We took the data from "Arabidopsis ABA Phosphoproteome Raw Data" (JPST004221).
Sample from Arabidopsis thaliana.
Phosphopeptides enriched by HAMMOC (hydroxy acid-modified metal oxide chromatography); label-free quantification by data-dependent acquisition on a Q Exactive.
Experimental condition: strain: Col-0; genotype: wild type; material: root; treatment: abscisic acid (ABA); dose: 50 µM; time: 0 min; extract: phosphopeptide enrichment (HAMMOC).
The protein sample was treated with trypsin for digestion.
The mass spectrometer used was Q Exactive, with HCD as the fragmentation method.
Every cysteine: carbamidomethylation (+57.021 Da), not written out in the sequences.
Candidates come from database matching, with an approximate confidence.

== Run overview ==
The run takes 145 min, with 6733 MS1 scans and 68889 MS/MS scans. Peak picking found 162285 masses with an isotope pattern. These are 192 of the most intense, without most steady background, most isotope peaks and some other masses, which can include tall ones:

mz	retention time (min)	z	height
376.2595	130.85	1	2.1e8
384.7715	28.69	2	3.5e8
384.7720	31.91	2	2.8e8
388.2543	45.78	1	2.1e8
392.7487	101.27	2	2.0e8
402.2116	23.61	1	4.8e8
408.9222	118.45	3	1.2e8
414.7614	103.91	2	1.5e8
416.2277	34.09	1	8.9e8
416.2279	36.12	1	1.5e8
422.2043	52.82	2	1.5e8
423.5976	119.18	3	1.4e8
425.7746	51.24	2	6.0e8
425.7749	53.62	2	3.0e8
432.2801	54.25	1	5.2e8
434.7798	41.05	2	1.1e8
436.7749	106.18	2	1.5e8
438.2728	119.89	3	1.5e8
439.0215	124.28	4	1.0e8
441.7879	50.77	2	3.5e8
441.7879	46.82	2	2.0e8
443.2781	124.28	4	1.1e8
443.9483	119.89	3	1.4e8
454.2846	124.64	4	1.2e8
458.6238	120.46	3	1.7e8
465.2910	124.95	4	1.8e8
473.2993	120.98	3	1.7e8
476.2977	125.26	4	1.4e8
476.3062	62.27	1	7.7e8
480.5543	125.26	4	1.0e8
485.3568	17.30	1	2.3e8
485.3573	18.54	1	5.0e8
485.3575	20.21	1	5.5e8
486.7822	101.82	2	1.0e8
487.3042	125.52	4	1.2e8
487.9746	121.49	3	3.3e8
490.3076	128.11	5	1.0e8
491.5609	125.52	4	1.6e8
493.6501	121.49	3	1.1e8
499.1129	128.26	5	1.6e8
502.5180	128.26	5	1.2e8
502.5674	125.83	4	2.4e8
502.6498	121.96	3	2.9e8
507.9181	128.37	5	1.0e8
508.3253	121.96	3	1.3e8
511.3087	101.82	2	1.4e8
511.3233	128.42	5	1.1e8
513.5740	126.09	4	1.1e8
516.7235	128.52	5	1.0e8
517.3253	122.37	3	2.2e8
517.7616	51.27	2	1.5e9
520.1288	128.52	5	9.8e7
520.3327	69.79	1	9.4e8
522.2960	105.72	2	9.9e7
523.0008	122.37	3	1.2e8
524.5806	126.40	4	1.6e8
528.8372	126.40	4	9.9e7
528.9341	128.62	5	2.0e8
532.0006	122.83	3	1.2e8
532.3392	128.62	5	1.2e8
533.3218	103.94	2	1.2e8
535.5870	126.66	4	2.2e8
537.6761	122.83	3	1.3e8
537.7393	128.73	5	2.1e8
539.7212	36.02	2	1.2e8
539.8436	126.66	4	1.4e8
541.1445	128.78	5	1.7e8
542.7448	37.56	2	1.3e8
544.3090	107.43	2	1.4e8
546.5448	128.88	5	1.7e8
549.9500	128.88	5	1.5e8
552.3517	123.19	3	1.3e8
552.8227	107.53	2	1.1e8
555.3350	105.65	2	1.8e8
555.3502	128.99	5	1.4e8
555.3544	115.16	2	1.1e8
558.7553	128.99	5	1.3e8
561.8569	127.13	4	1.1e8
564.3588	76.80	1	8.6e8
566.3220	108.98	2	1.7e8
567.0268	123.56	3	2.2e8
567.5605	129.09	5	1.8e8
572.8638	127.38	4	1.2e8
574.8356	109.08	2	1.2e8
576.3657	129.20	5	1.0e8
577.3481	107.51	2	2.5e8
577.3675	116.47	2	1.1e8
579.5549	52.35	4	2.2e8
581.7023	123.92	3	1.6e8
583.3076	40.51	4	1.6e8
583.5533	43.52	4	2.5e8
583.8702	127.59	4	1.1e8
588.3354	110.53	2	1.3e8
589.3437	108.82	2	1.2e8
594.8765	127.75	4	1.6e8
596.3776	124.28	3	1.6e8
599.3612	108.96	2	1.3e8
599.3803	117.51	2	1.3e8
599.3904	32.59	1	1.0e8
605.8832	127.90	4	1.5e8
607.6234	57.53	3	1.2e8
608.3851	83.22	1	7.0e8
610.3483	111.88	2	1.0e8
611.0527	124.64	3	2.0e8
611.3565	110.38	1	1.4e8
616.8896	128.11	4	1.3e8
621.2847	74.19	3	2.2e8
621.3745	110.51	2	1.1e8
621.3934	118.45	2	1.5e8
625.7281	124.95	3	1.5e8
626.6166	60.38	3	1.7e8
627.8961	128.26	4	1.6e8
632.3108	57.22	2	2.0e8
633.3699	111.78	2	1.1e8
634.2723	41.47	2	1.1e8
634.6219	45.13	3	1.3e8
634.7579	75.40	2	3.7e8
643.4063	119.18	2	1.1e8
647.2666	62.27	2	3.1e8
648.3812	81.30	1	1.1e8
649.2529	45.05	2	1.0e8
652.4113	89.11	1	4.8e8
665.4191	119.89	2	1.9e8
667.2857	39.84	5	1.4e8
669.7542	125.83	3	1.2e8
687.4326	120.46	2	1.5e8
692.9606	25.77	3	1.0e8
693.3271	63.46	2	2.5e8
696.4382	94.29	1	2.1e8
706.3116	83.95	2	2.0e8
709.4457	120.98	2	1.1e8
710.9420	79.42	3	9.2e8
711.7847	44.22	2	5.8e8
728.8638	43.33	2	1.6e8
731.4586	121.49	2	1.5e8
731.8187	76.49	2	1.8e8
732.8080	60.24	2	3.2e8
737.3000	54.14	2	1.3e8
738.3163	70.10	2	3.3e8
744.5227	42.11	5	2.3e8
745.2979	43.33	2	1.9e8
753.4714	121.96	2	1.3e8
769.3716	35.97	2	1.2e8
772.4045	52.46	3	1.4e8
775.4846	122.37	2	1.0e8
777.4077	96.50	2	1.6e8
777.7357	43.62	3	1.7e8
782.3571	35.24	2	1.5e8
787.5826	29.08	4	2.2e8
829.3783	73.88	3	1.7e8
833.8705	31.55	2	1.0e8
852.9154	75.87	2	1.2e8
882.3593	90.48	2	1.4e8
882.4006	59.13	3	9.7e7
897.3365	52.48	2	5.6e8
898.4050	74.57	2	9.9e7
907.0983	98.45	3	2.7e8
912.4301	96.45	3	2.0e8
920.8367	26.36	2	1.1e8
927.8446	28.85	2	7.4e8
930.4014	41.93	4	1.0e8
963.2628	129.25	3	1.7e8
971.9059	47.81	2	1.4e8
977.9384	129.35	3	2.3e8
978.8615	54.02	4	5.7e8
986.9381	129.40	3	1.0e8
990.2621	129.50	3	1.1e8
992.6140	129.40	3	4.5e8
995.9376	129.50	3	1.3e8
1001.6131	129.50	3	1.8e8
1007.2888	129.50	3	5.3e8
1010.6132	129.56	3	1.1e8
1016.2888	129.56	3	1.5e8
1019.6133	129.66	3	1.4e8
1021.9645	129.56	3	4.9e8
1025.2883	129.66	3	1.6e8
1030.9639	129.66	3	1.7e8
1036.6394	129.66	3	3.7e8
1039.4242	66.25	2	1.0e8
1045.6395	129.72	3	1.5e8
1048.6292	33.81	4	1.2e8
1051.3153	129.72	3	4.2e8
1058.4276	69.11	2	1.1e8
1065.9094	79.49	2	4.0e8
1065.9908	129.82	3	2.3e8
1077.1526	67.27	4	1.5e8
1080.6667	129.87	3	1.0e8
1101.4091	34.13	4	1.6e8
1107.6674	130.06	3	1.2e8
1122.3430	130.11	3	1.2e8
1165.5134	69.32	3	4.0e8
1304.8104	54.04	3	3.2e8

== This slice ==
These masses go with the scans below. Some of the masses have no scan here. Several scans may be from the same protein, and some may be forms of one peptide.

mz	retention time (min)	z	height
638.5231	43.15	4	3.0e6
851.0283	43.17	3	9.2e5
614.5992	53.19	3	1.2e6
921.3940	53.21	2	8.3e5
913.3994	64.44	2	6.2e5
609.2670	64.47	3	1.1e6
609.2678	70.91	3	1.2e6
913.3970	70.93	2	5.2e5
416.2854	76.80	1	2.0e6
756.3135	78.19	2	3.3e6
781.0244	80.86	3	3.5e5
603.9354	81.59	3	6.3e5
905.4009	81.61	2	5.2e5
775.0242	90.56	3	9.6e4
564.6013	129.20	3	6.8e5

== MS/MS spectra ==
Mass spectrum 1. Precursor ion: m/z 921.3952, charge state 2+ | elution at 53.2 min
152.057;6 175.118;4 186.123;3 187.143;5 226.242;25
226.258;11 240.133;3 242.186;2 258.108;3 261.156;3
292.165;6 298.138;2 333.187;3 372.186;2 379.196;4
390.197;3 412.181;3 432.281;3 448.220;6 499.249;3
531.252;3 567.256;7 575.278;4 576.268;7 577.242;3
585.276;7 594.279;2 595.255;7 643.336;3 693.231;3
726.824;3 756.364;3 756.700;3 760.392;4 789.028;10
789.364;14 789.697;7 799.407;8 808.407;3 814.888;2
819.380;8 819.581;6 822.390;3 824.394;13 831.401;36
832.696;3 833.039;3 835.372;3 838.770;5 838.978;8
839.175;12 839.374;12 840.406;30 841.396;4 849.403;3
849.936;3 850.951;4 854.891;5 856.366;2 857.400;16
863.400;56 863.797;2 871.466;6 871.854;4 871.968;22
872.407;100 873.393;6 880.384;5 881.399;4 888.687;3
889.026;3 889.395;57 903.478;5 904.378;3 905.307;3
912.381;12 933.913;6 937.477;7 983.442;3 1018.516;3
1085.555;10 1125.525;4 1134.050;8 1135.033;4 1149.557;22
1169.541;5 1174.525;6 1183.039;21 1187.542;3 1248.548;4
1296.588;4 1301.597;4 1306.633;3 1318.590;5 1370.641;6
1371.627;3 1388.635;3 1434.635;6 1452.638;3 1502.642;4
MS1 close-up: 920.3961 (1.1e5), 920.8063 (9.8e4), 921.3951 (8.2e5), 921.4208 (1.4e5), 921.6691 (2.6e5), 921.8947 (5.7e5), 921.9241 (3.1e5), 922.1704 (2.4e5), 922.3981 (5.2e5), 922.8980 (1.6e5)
Matches:
#1 KYSS[Phospho]M[Oxidation]PDISGLSM[Oxidation]SAR (very likely)
Fragment assignments:
y1	175.118
y3	333.187
y5	567.256
y8	824.394
y9	937.477
y11	1149.557
y11^2	575.278
y12	1296.588
b2	292.165
b3	379.196
b5	693.231
b7	905.307
y8-64	760.392
y11-64	1085.555
y14-98	1452.638
y14-98^2	726.824
b4-98	448.220
b5-98	595.255
parent-98^2	872.407
parent-64^2	889.395
parent-18^2	912.381

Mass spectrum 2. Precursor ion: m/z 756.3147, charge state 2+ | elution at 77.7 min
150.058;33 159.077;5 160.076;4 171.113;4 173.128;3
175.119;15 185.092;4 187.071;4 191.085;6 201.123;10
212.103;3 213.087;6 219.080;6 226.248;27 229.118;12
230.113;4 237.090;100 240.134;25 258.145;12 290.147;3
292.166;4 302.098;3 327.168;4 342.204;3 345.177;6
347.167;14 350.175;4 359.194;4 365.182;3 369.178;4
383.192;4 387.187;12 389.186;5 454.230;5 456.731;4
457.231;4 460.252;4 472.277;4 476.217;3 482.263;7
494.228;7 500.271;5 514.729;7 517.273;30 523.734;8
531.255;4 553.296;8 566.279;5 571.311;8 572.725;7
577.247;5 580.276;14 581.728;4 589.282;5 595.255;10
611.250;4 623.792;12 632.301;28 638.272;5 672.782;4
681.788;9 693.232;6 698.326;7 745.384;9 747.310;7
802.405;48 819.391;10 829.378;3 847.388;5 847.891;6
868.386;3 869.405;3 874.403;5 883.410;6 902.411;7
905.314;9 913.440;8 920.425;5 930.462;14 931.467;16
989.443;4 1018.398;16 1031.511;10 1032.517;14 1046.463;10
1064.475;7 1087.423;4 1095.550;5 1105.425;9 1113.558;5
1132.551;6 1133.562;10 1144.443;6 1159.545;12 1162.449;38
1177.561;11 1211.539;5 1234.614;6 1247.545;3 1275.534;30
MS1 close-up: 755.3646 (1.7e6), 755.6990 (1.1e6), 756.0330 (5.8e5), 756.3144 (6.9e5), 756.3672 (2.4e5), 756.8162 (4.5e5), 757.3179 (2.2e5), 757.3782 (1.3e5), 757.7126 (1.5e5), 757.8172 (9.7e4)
Relative to scan 1, the neutral mass is about 330.16 Da lighter. Recurring here: scan 1's b2, b5 and b7. Shifted by that mass: scan 1's y5 to 237.090 (y2 here), y8 to 494.228 (y5 here), y11 to 819.391 (y8 here).
Matches:
#1 KYSS[Phospho]M[Oxidation]PDISGLSM (toss-up)
#2 KYS[Phospho]SM[Oxidation]PDISGLSM (toss-up)
Positional isomers that this scan does not fully resolve.
Fragment assignments for the leading candidate:
y1	150.058
y2	237.090
y3	350.175
y5	494.228
y8	819.391
b2	292.166
b5	693.232
b7	905.314
b8	1018.398
b9	1105.425
b10	1162.449
b10^2	581.728
b11	1275.534
b11^2	638.272
b12^2	681.788
y2-18	219.080
y4-18	389.186
y5-18	476.217
b5-98	595.255
b8-98	920.425
b9-18	1087.423
b10-98	1064.475
b10-18	1144.443
b10-18^2	572.725
b11-98	1177.561
b11-64	1211.539
b11-98^2	589.282
b12-18^2	672.782
a11	1247.545
parent-18^2	747.310
int ISG-18	240.134
int ISG	258.145
int SGLS	345.177

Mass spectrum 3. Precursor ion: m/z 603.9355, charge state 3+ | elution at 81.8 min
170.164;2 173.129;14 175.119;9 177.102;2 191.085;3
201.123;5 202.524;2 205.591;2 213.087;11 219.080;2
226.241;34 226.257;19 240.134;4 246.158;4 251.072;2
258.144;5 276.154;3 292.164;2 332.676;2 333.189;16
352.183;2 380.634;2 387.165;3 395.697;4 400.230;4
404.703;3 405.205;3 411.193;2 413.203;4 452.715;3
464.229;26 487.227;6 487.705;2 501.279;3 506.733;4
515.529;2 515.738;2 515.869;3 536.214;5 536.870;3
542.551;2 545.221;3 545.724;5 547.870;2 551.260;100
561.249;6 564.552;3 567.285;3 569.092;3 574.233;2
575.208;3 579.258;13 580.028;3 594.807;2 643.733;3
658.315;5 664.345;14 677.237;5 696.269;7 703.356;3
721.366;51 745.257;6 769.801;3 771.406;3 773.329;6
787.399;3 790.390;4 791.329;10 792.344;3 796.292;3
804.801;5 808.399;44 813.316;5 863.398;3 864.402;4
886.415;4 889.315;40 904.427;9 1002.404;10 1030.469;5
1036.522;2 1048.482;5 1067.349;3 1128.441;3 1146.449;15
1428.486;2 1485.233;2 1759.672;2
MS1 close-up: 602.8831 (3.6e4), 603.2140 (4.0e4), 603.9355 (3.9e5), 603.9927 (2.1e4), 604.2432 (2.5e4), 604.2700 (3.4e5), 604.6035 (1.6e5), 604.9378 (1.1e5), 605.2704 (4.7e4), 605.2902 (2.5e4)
Matches:
#1 KYSS[Phospho]MPDISGLSMSAR (toss-up)
#2 KYS[Phospho]SMPDISGLSMSAR (toss-up)
Positional isomers that this scan does not fully resolve.
Fragment assignments for the leading candidate:
y1	175.119
y2	246.158
y3	333.189
y4	464.229
y5	551.260
y6	664.345
y6^2	332.676
y7	721.366
y8	808.399
y8^2	404.703
y11^2	567.285
b2	292.164
b5	677.237
b7	889.315
b8	1002.404
b9^2	545.221
b10	1146.449
y7-18	703.356
y7-18^2	352.183
y8-18	790.390
y8-18^2	395.697
b5-98	579.258
b8-98	904.427
b8-98^2	452.715
b9-18^2	536.214
b10-98	1048.482
b10-18	1128.441
int IS-28	173.129
int SM-28	191.085
int IS	201.123
int PD	213.087
int SM	219.080
int ISG-18	240.134
int ISG	258.144
int PDIS	413.203

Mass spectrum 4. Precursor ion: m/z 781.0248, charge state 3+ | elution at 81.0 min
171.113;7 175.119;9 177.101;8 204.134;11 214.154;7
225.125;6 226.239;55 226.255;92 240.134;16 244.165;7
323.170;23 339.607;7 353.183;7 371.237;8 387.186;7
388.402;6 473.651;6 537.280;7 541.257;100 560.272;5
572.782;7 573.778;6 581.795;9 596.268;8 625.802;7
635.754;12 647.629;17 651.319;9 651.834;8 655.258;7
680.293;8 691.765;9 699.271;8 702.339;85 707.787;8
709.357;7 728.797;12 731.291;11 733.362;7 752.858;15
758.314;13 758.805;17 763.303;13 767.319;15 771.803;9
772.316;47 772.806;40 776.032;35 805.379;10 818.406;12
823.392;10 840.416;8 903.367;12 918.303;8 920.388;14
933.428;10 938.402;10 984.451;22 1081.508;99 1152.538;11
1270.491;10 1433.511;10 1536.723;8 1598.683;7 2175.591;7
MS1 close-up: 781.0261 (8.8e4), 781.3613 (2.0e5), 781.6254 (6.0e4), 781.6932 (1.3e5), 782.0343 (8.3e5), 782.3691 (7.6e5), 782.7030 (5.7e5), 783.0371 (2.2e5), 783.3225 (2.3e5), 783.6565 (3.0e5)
Matches:
#1 QKS[Phospho]QN[Deamidated]GLTPGPAPGFENFAGSR (likely)
#2 Q[Deamidated]KS[Phospho]QNGLTPGPAPGFENFAGSR (long shot)
Fragment assignments for the leading candidate:
y1	175.119
y5	537.280
y6	651.319
y9	984.451
y10	1081.508
y10^2	541.257
y11	1152.538
y14^2	702.339
y15^2	752.858
b8	938.402
b2-17	240.134
b8-98	840.416
b8-18	920.388
b12-98^2	581.795
int PGPA	323.170
int TPGP	353.183
int N[Deamidated]GLT	387.186

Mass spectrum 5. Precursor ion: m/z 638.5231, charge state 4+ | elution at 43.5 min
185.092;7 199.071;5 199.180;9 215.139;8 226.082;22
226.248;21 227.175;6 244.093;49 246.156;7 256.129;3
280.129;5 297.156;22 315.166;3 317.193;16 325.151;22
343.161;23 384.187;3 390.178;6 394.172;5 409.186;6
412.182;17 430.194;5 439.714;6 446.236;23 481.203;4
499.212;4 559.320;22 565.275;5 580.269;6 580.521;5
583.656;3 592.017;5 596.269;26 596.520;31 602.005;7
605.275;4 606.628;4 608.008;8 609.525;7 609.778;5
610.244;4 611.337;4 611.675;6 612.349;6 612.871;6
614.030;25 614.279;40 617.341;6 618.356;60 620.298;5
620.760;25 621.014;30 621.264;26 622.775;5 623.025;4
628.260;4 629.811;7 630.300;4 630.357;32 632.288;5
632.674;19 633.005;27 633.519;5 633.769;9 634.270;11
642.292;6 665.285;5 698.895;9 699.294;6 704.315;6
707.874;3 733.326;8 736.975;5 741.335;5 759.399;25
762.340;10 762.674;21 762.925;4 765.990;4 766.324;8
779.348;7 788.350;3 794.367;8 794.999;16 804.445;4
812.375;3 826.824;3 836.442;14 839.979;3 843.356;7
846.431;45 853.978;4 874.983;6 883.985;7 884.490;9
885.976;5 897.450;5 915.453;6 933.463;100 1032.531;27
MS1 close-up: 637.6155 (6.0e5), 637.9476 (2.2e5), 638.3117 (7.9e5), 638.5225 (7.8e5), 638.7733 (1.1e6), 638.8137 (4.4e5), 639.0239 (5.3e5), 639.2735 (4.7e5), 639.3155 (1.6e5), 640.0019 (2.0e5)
Matches:
#1 APSSSEGWEHQQPAT[Phospho]VHGYQM[Oxidation]K (very likely)
Fragment assignments:
y5	642.292
y6	779.348
y6^2	390.178
y7^2	439.714
y18^3	736.975
y19^3	765.990
y20^3	794.999
y21^4	620.760
b3	256.129
b4	343.161
b5	430.194
y10-98^2	565.275
y12-18^2	733.326
b4-18	325.151
b5-18	412.182
b15-98^2	788.350
a4	315.166
parent-98^4	614.030
parent-17^4	634.270
parent-98^4 isotope	614.279
y21^4 isotope	621.014
y21^4 2nd isotope	621.264
y19^3 isotope	766.324
Looks chimeric with: ENVSSEALEAAR, 2+, precursor 638.31. Ions: b2 244.093, y2 246.156, y3 317.193, y4 446.236, y5 559.320, y6 630.357, y7 759.399, y8 846.431, y9 933.463, y10 1032.531

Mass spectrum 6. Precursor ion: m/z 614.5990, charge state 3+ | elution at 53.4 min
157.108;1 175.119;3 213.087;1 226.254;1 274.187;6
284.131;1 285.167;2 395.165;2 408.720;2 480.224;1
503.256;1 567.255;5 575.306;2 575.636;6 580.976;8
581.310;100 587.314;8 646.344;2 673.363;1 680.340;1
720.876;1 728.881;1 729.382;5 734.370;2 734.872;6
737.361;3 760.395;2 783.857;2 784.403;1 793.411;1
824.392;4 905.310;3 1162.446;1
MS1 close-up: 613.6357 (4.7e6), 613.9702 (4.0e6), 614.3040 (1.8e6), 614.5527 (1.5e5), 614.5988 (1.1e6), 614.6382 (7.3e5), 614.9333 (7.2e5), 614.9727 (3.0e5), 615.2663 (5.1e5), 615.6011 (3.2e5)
Matches:
#1 KY[Phospho]SSM[Oxidation]PDISGLSM[Oxidation]SAR (long shot)
#2 KYSS[Phospho]M[Oxidation]PDISGLSM[Oxidation]SAR (long shot)
#3 KYS[Phospho]SM[Oxidation]PDISGLSM[Oxidation]SAR (long shot)
Positional isomers that this scan does not fully resolve.
Fragment assignments for the leading candidate:
y1	175.119
y4	480.224
y5	567.255
y5^2	284.131
y6	680.340
y7	737.361
y8	824.392
b7	905.310
b10	1162.446
y1-18	157.108
y5-64	503.256
y7-64	673.363
y8-64	760.395

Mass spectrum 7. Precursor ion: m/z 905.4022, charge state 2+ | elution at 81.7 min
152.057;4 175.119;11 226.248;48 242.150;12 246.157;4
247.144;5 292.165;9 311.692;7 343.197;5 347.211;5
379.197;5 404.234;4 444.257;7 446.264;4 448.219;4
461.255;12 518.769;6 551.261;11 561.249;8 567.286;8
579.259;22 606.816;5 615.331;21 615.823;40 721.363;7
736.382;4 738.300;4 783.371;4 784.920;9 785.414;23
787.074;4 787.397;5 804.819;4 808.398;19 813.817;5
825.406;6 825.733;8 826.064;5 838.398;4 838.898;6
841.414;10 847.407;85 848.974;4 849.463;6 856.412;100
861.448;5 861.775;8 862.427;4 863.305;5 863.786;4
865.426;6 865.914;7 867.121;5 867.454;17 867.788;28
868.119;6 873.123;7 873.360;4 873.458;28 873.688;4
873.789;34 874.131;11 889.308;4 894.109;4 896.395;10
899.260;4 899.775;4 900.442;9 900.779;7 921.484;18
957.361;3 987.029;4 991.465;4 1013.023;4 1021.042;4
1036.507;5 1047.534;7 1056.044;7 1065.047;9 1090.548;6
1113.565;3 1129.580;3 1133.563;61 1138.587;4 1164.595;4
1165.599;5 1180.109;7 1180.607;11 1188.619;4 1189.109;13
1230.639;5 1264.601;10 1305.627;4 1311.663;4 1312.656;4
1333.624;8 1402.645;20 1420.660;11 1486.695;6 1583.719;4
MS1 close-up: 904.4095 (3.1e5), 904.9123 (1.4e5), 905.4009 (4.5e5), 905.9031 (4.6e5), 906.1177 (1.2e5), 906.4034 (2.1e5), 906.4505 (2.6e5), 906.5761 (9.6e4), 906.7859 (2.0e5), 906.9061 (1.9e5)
Against scan 1, this peptide measures about 31.99 Da lighter. The peaks in common include scan 1's b2, b3 and y1. Moved by the same mass: scan 1's y12 to 1264.601.
Matches:
#1 KYSS[Phospho]MPDISGLSMSAR (near certain)
Fragment assignments:
y1	175.119
y2	246.157
y5	551.261
y7	721.363
y8	808.398
y9	921.484
y10	1036.507
y11	1133.563
y11^2	567.286
y12	1264.601
b2	292.165
b3	379.197
b7	889.308
y13-98	1333.624
y14-98	1420.660
y15-98	1583.719
b4-98	448.219
b5-98	579.259
b9-98	991.465
parent-98^2	856.412
parent-18^2	896.395

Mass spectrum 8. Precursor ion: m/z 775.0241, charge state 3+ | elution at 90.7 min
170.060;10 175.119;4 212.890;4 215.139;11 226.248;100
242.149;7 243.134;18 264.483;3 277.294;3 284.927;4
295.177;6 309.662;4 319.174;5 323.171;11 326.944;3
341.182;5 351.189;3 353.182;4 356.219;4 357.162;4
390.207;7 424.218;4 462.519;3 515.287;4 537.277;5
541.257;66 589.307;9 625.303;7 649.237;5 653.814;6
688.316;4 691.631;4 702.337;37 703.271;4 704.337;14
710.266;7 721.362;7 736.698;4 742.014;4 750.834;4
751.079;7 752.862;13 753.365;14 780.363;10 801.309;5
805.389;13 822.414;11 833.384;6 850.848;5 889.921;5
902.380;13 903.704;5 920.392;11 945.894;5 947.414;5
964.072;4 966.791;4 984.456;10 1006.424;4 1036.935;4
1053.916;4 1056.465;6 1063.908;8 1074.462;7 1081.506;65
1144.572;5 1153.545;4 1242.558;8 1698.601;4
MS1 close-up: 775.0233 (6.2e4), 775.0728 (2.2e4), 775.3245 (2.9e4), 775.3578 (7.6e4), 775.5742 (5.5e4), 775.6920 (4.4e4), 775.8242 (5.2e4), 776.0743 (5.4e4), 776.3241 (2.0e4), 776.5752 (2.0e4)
Matches:
#1 [Gln->pyro-Glu]-QKS[Phospho]QNGLTPGPAPGFENFAGSR (near certain)
Fragment assignments:
y1	175.119
y3	319.174
y4	390.207
y5	537.277
y7	780.363
y9	984.456
y10	1081.506
y10^2	541.257
y12^2	625.303
y13^2	653.814
y14^2	702.337
y15^2	752.862
b5	649.237
b8	920.392
b10	1074.462
b12	1242.558
b7-98	721.362
b8-98	822.414
b8-18	902.380
b10-18	1056.465
b12-98	1144.572
int LT	215.139
int PGPA	323.171
int TPGP	353.182
y15^2 isotope	753.365

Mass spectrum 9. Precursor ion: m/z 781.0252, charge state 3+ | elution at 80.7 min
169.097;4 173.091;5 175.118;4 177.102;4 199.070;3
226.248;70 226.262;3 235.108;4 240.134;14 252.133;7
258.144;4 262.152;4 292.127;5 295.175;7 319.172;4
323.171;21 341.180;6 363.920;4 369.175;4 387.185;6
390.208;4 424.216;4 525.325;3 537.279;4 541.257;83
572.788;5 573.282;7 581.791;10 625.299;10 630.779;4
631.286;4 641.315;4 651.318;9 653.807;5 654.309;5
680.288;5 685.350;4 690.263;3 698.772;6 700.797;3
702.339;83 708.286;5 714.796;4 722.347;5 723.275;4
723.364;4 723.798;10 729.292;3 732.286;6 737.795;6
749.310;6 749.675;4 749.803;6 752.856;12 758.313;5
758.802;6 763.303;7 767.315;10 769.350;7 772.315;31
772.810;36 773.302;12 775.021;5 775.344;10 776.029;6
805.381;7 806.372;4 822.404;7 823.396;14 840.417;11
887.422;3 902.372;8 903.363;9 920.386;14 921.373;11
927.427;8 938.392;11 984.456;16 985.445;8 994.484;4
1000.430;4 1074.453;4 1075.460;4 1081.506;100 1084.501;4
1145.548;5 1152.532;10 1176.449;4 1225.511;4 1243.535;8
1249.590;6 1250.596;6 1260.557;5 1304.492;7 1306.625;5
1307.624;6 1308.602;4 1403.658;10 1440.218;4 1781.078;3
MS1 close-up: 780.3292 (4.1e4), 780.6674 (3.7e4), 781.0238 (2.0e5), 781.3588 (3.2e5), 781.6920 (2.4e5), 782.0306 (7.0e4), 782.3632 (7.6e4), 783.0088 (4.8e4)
Compared with scan 8, the neutral mass is about 18.00 Da heavier. Shared peaks include scan 8's y5, y9, y10, y10^2, y12^2, y13^2, y14^2 and y15^2. Shifted by that mass: scan 8's b8 to 938.392, b12 to 1260.557.
Matches:
#1 QKS[Phospho]QN[Deamidated]GLTPGPAPGFENFAGSR (likely)
#2 Q[Deamidated]KS[Phospho]QNGLTPGPAPGFENFAGSR (long shot)
Fragment assignments for the leading candidate:
y1	175.118
y2	262.152
y3	319.172
y4	390.208
y5	537.279
y6	651.318
y8	927.427
y9	984.456
y10	1081.506
y10^2	541.257
y11	1152.532
y12	1249.590
y12^2	625.299
y13	1306.625
y13^2	653.807
y14	1403.658
y14^2	702.339
y15^2	752.856
b8	938.392
b12	1260.557
b12^2	630.779
b2-17	240.134
b8-98	840.417
b8-18	920.386
b8-17	921.373
b10-98	994.484
b10-18	1074.453
b10-17	1075.460
b12-17	1243.535
b12-98^2	581.791
parent-18^3	775.021
parent-17^3	775.344
int PA	169.097
int PGP	252.133
int PGPA	323.171
int N[Deamidated]GLT	387.185
b12^2 isotope	631.286
y13^2 isotope	654.309
y12 isotope	1250.596
y13 isotope	1307.624

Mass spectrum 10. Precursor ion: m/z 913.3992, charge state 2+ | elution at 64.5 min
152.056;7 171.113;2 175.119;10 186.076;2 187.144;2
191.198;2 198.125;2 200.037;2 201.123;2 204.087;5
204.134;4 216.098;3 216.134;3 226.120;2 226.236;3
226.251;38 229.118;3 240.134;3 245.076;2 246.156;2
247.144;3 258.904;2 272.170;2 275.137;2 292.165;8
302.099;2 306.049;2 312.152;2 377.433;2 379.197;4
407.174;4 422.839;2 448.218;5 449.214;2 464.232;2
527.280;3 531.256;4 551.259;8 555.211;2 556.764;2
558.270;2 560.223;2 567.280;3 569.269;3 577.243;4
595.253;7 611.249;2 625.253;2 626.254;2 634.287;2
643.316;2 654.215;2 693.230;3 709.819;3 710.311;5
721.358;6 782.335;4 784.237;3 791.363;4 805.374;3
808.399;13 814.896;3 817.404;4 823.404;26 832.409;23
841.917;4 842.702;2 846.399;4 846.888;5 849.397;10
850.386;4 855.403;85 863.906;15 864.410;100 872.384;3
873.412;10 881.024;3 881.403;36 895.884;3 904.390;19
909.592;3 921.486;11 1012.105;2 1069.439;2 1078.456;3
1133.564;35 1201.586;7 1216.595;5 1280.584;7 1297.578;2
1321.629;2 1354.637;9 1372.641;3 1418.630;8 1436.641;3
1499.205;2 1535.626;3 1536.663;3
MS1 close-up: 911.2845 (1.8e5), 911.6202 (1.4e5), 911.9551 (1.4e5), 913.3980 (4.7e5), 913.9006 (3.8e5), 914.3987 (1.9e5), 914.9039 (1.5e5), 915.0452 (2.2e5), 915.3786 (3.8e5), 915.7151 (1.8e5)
Against scan 1, this peptide measures about 15.99 Da lighter. Recurring here: that scan's b2, b3, b5 and y1. Moved by the same mass, divided by the ion's charge: scan 1's y5 to 551.259, y8 to 808.399, y9 to 921.486, y11 to 1133.564, y11^2 to 567.280.
Matches:
#1 KYSS[Phospho]M[Oxidation]PDISGLSMSAR (very likely)
Fragment assignments:
y1	175.119
y2	246.156
y4	464.232
y5	551.259
y7	721.358
y8	808.399
y9	921.486
y11	1133.564
y11^2	567.280
y12	1280.584
b2	292.165
b3	379.197
b5	693.230
y8-17	791.363
y11-18^2	558.270
y12-64	1216.595
y14-98	1436.641
b2-17	275.137
b4-98	448.218
b5-98	595.253
parent-98^2	864.410
parent-18^2	904.390

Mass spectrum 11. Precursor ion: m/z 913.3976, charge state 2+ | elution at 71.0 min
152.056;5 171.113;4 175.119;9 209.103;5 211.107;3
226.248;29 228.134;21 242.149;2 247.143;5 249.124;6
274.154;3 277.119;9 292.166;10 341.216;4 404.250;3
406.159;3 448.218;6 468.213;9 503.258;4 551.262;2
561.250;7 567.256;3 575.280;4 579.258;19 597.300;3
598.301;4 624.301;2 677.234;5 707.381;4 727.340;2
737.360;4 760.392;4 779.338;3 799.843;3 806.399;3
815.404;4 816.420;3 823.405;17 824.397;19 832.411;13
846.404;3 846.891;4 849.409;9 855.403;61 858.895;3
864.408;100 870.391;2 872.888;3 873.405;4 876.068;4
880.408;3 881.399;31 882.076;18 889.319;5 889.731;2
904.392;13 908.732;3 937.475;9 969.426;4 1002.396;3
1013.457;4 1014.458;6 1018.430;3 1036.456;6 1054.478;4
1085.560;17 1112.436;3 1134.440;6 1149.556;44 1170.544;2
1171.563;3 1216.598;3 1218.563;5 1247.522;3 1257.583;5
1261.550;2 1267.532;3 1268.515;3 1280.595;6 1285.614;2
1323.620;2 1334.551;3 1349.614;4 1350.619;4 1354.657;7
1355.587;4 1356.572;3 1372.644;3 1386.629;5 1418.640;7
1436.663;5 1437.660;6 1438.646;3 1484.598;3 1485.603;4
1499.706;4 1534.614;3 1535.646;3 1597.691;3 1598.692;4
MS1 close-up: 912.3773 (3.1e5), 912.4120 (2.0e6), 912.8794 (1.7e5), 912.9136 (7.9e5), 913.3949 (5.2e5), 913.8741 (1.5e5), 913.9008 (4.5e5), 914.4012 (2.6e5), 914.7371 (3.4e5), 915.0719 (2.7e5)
Same precursor as scan 10, but 6 min later. A modification may sit on another residue here, which would move the fragments between the two sites. Recurring here: that scan's b2, y1 and y12.
Matches:
#1 KYSS[Phospho]MPDISGLSM[Oxidation]SAR (likely)
#2 KYS[Phospho]SMPDISGLSM[Oxidation]SAR (long shot)
Positional isomers that this scan does not fully resolve.
Fragment assignments for the leading candidate:
y1	175.119
y5	567.256
y7	737.360
y8	824.397
y9	937.475
y11	1149.556
y11^2	575.280
y12	1280.595
y14	1534.614
b2	292.166
b5	677.234
b7	889.319
b8	1002.396
y5-64	503.258
y8-64	760.392
y11-64	1085.560
y12-64	1216.598
y13-98	1349.614
y14-98	1436.663
b2-18	274.154
b4-98	448.218
b5-98	579.258
parent-98^2	864.408
parent-64^2	881.399
parent-18^2	904.392
y13-98 isotope	1350.619
y14-98 isotope	1437.660

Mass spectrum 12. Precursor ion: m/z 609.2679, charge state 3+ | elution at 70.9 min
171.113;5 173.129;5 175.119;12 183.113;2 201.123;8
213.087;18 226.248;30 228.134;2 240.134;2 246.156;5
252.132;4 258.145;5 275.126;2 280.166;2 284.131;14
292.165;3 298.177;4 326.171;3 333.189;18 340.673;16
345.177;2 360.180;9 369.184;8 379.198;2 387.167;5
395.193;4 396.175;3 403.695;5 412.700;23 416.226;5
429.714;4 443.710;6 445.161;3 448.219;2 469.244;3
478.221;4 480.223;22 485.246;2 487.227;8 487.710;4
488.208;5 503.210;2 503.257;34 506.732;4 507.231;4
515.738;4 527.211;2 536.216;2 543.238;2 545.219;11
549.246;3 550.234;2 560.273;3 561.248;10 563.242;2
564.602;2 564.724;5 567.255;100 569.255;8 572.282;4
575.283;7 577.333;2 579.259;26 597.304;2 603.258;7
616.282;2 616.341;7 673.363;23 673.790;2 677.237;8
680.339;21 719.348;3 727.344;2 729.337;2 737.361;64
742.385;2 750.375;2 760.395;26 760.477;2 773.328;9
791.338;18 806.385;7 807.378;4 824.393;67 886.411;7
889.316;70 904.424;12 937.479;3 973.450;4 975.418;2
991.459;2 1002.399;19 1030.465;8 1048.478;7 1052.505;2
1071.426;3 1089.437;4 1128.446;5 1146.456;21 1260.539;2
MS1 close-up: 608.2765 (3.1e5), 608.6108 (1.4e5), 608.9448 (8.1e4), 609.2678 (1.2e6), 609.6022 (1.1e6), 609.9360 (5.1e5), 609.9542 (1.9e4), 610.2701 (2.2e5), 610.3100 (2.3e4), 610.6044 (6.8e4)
The same neutral mass as scan 10, at another charge, but 6 min later. A modification may sit on another residue here, which would move the fragments between the two sites. Recurring here: scan 10's b2, b3, y1 and y2.
Matches:
#1 KYSS[Phospho]MPDISGLSM[Oxidation]SAR (very likely)
#2 KYS[Phospho]SMPDISGLSM[Oxidation]SAR (long shot)
Positional isomers that this scan does not fully resolve.
Fragment assignments for the leading candidate:
y1	175.119
y2	246.156
y3	333.189
y4	480.223
y5	567.255
y5^2	284.131
y6	680.339
y6^2	340.673
y7	737.361
y7^2	369.184
y8	824.393
y8^2	412.700
y9	937.479
y9^2	469.244
y10	1052.505
y11^2	575.283
b2	292.165
b3	379.198
b5	677.237
b7	889.316
b7^2	445.161
b8	1002.399
b9	1089.437
b9^2	545.219
b10	1146.456
b12^2	673.790
y4-64	416.226
y5-64	503.257
y5-18	549.246
y5-17	550.234
y5-64^2	252.132
y5-18^2	275.126
y6-64	616.341
y7-64	673.363
y7-18	719.348
y7-18^2	360.180
y8-64	760.395
y8-18	806.385
y8-18^2	403.695
b4-98	448.219
b5-98	579.259
b7-98	791.338
b7-98^2	396.175
b8-98	904.424
b9-98	991.459
b9-18	1071.426
b9-18^2	536.216
b10-98	1048.478
b10-18	1128.446
b10-18^2	564.724
parent-18^3	603.258
int GL	171.113
int IS-28	173.129
int IS-18	183.113
int IS	201.123
int PD	213.087
int ISG-18	240.134
int ISG	258.145
int PDI	326.171
int SGLS	345.177

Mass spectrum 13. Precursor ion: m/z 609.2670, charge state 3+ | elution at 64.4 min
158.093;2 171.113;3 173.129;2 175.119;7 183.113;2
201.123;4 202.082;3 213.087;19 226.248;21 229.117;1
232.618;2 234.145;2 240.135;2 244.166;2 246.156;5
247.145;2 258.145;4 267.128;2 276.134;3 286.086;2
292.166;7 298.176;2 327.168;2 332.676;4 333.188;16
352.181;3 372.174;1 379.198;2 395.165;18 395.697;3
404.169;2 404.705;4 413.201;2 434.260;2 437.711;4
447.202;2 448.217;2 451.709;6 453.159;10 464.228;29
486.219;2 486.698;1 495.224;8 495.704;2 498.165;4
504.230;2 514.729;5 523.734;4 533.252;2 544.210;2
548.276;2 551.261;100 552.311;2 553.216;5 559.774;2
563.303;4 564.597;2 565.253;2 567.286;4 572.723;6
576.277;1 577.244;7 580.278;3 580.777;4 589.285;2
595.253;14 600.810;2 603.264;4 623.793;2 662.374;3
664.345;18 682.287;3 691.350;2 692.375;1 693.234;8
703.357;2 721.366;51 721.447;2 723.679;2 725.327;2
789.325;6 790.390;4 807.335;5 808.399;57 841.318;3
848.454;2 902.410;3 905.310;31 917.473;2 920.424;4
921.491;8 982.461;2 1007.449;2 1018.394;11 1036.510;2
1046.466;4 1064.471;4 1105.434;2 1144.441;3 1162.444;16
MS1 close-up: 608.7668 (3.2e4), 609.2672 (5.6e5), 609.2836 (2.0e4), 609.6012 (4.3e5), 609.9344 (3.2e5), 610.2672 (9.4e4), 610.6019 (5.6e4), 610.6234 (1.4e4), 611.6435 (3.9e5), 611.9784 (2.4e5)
The same precursor as scan 12, but 6 min earlier. A modification may sit on another residue here, which would move the fragments between the two sites. Shared peaks include that scan's b2, b3, y1, y2 and y3.
Matches:
#1 KYSS[Phospho]M[Oxidation]PDISGLSMSAR (very likely)
#2 KYS[Phospho]SM[Oxidation]PDISGLSMSAR (long shot)
Positional isomers that this scan does not fully resolve.
Fragment assignments for the leading candidate:
y1	175.119
y2	246.156
y3	333.188
y4	464.228
y4^2	232.618
y5	551.261
y5^2	276.134
y6	664.345
y6^2	332.676
y7	721.366
y8	808.399
y8^2	404.705
y9	921.491
y10	1036.510
y11^2	567.286
b2	292.166
b3	379.198
b5	693.234
b7	905.310
b7^2	453.159
b8	1018.394
b9	1105.434
b9^2	553.216
b10	1162.444
y1-17	158.093
y4-17	447.202
y5-18	533.252
y5-18^2	267.128
y7-18	703.357
y7-18^2	352.181
y8-18	790.390
y8-18^2	395.697
b4-98	448.217
b5-98	595.253
b7-98	807.335
b7-64	841.318
b7-98^2	404.169
b8-98	920.424
b9-98	1007.449
b9-98^2	504.230
b9-18^2	544.210
b10-98	1064.471
b10-18	1144.441
b10-18^2	572.723
b11-98^2	589.285
parent-18^3	603.264
int GL	171.113
int IS-28	173.129
int IS-18	183.113
int IS	201.123
int PD	213.087
int DI	229.117
int ISG-18	240.135
int ISG	258.145
int PDIS	413.201

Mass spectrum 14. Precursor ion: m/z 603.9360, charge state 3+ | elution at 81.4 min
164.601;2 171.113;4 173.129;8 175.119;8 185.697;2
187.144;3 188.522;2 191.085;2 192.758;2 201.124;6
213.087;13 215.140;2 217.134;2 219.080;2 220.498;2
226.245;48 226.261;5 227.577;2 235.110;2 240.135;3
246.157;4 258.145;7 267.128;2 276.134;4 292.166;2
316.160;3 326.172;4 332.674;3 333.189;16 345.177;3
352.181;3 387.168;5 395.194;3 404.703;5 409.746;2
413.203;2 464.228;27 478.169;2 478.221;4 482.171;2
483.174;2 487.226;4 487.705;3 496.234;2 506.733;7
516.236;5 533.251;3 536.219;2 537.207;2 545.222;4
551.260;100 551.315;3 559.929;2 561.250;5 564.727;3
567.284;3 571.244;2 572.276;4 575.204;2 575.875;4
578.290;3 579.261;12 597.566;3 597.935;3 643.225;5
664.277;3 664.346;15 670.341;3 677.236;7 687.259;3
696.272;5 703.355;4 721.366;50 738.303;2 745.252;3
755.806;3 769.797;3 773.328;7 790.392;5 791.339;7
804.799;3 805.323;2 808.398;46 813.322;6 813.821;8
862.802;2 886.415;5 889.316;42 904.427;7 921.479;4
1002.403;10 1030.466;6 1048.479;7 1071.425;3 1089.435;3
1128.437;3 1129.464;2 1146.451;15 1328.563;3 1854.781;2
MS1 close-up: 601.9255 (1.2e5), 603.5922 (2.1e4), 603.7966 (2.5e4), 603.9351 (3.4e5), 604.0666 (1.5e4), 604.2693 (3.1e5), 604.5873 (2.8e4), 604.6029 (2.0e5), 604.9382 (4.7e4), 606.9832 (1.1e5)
The same neutral mass as scan 7, at another charge and at about the same time. Recurring here: that scan's b7, y1, y2, y5, y7, y8, y9 and y11^2.
Matches:
#1 KYSS[Phospho]MPDISGLSMSAR (toss-up)
#2 KYS[Phospho]SMPDISGLSMSAR (toss-up)
Positional isomers that this scan does not fully resolve.
Fragment assignments for the leading candidate:
y1	175.119
y2	246.157
y3	333.189
y4	464.228
y5	551.260
y5^2	276.134
y6	664.346
y6^2	332.674
y7	721.366
y8	808.398
y8^2	404.703
y9	921.479
y11^2	567.284
b2	292.166
b5	677.236
b7	889.316
b8	1002.403
b9	1089.435
b9^2	545.222
b10	1146.451
y3-17	316.160
y5-18	533.251
y5-18^2	267.128
y7-18	703.355
y7-18^2	352.181
y8-18	790.392
b5-98	579.261
b7-98	791.339
b8-98	904.427
b9-18	1071.425
b9-98^2	496.234
b9-18^2	536.219
b10-98	1048.479
b10-18	1128.437
b10-18^2	564.727
b12-18	1328.563
parent-18^3	597.935
int GL	171.113
int IS-28	173.129
int SM-28	191.085
int IS	201.124
int PD	213.087
int SM	219.080
int ISG-18	240.135
int ISG	258.145
int PDI	326.172
int SGLS	345.177
int PDIS	413.203

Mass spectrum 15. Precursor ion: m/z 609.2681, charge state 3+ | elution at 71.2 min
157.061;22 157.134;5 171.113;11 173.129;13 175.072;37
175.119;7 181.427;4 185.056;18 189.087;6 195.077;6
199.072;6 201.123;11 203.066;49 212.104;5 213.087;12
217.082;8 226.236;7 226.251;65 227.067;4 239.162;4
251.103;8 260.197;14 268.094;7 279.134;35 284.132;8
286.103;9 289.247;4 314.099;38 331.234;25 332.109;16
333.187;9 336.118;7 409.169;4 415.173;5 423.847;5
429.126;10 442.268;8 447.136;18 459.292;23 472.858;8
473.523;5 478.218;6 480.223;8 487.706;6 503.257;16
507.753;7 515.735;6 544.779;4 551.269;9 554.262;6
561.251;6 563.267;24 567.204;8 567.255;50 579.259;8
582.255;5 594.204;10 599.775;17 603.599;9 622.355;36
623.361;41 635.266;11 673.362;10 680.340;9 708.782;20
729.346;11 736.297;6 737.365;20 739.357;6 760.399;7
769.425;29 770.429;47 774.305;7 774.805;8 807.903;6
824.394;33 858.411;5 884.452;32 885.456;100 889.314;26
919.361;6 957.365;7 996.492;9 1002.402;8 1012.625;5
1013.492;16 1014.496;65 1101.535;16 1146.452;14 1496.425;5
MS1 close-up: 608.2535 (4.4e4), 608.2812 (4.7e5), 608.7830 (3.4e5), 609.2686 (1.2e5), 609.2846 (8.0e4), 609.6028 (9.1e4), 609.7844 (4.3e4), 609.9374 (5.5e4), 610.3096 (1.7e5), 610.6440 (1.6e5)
Matches:
#1 KYSS[Phospho]MPDISGLSM[Oxidation]SAR (toss-up)
#2 KY[Phospho]SSMPDISGLSM[Oxidation]SAR (long shot)
#3 KYS[Phospho]SMPDISGLSM[Oxidation]SAR (long shot)
Positional isomers that this scan does not fully resolve.
Fragment assignments for the leading candidate:
y1	175.119
y3	333.187
y4	480.223
y5	567.255
y5^2	284.132
y6	680.340
y7	737.365
y8	824.394
b7	889.314
b8	1002.402
b10	1146.452
y5-64	503.257
y7-64	673.362
y8-64	760.399
b5-98	579.259

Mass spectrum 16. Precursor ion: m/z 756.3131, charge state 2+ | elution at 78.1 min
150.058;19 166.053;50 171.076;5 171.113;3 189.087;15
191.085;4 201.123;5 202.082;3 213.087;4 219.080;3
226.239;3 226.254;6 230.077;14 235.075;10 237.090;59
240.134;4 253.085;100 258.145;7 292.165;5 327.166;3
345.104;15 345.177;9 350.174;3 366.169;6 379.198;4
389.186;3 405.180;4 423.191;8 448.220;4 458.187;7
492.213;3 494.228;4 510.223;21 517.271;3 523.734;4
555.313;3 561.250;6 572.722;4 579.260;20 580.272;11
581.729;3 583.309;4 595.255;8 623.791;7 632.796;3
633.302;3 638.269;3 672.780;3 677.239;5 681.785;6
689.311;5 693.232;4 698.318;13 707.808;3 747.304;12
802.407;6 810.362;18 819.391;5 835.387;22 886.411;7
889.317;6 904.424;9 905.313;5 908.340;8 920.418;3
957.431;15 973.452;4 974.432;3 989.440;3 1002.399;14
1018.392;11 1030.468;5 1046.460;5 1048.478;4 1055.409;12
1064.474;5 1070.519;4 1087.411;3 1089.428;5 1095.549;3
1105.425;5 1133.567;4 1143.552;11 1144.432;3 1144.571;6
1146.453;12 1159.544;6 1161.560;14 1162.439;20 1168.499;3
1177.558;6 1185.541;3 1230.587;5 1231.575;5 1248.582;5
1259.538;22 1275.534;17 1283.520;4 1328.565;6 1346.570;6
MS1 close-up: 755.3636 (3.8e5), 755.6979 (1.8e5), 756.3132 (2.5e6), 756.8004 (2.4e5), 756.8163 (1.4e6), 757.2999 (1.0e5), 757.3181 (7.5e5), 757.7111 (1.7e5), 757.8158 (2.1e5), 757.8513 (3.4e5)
Compared with scan 12, this peptide measures about 314.17 Da lighter. The peaks in common include scan 12's b2, b3, b5, b7, b8, b9 and b10. Shifted by that mass: that scan's y4 to 166.053 (y1 here), y5 to 253.085 (y2 here), y6 to 366.169 (y3 here), y7 to 423.191 (y4 here), y8 to 510.223 (y5 here).
Matches:
#1 KYSS[Phospho]MPDISGLSM[Oxidation] (very likely)
#2 KYS[Phospho]SMPDISGLSM[Oxidation] (long shot)
Positional isomers that this scan does not fully resolve.
Fragment assignments for the leading candidate:
y1	166.053
y2	253.085
y3	366.169
y4	423.191
y5	510.223
y8	835.387
b2	292.165
b3	379.198
b5	677.239
b7	889.317
b8	1002.399
b9	1089.428
b10	1146.453
b11	1259.538
b12	1346.570
y2-64	189.087
y2-18	235.075
y4-18	405.180
y5-18	492.213
b4-98	448.220
b5-98	579.260
b8-98	904.424
b10-98	1048.478
b11-98	1161.560
b12-98	1248.582
b12-18	1328.565
parent-18^2	747.304
int GL	171.113
int IS	201.123
int PD	213.087
int ISG-18	240.134
int ISG	258.145
int SGLS	345.177
int PDISGL	583.309

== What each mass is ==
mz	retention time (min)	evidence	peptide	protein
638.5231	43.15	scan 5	APSSSEGWEHQQPAT[Phospho]VHGYQM[Oxidation]K	EIN2
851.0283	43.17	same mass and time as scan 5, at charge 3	APSSSEGWEHQQPAT[Phospho]VHGYQM[Oxidation]K	EIN2
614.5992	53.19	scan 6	KY[Phospho]SSM[Oxidation]PDISGLSM[Oxidation]SAR (site uncertain)	EIN2
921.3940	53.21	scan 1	KYSS[Phospho]M[Oxidation]PDISGLSM[Oxidation]SAR	EIN2
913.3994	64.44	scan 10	KYSS[Phospho]M[Oxidation]PDISGLSMSAR	EIN2
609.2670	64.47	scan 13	KYSS[Phospho]M[Oxidation]PDISGLSMSAR (site uncertain)	EIN2
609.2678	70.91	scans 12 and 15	KYSS[Phospho]MPDISGLSM[Oxidation]SAR (site uncertain)	EIN2
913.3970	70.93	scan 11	KYSS[Phospho]MPDISGLSM[Oxidation]SAR (site uncertain)	EIN2
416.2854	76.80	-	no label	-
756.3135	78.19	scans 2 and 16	KYSS[Phospho]MPDISGLSM[Oxidation] (site uncertain)	EIN2
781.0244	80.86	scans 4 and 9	QKS[Phospho]QN[Deamidated]GLTPGPAPGFENFAGSR (uncertain)	EIN2
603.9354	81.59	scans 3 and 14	KYSS[Phospho]MPDISGLSMSAR (site uncertain)	EIN2
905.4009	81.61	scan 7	KYSS[Phospho]MPDISGLSMSAR	EIN2
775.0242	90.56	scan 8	[Gln->pyro-Glu]-QKS[Phospho]QNGLTPGPAPGFENFAGSR	EIN2
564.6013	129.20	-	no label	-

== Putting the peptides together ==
- Scans 1, 2, 3, 4, 5, 6, 7, 8, 9, 10, 11, 12, 13, 14, 15 and 16: 4 peptides of Ethylene-insensitive protein 2 (EIN2, Q9S814). These scans cover residues 805-826, 869-890 and 921-936 of its 1294 residues.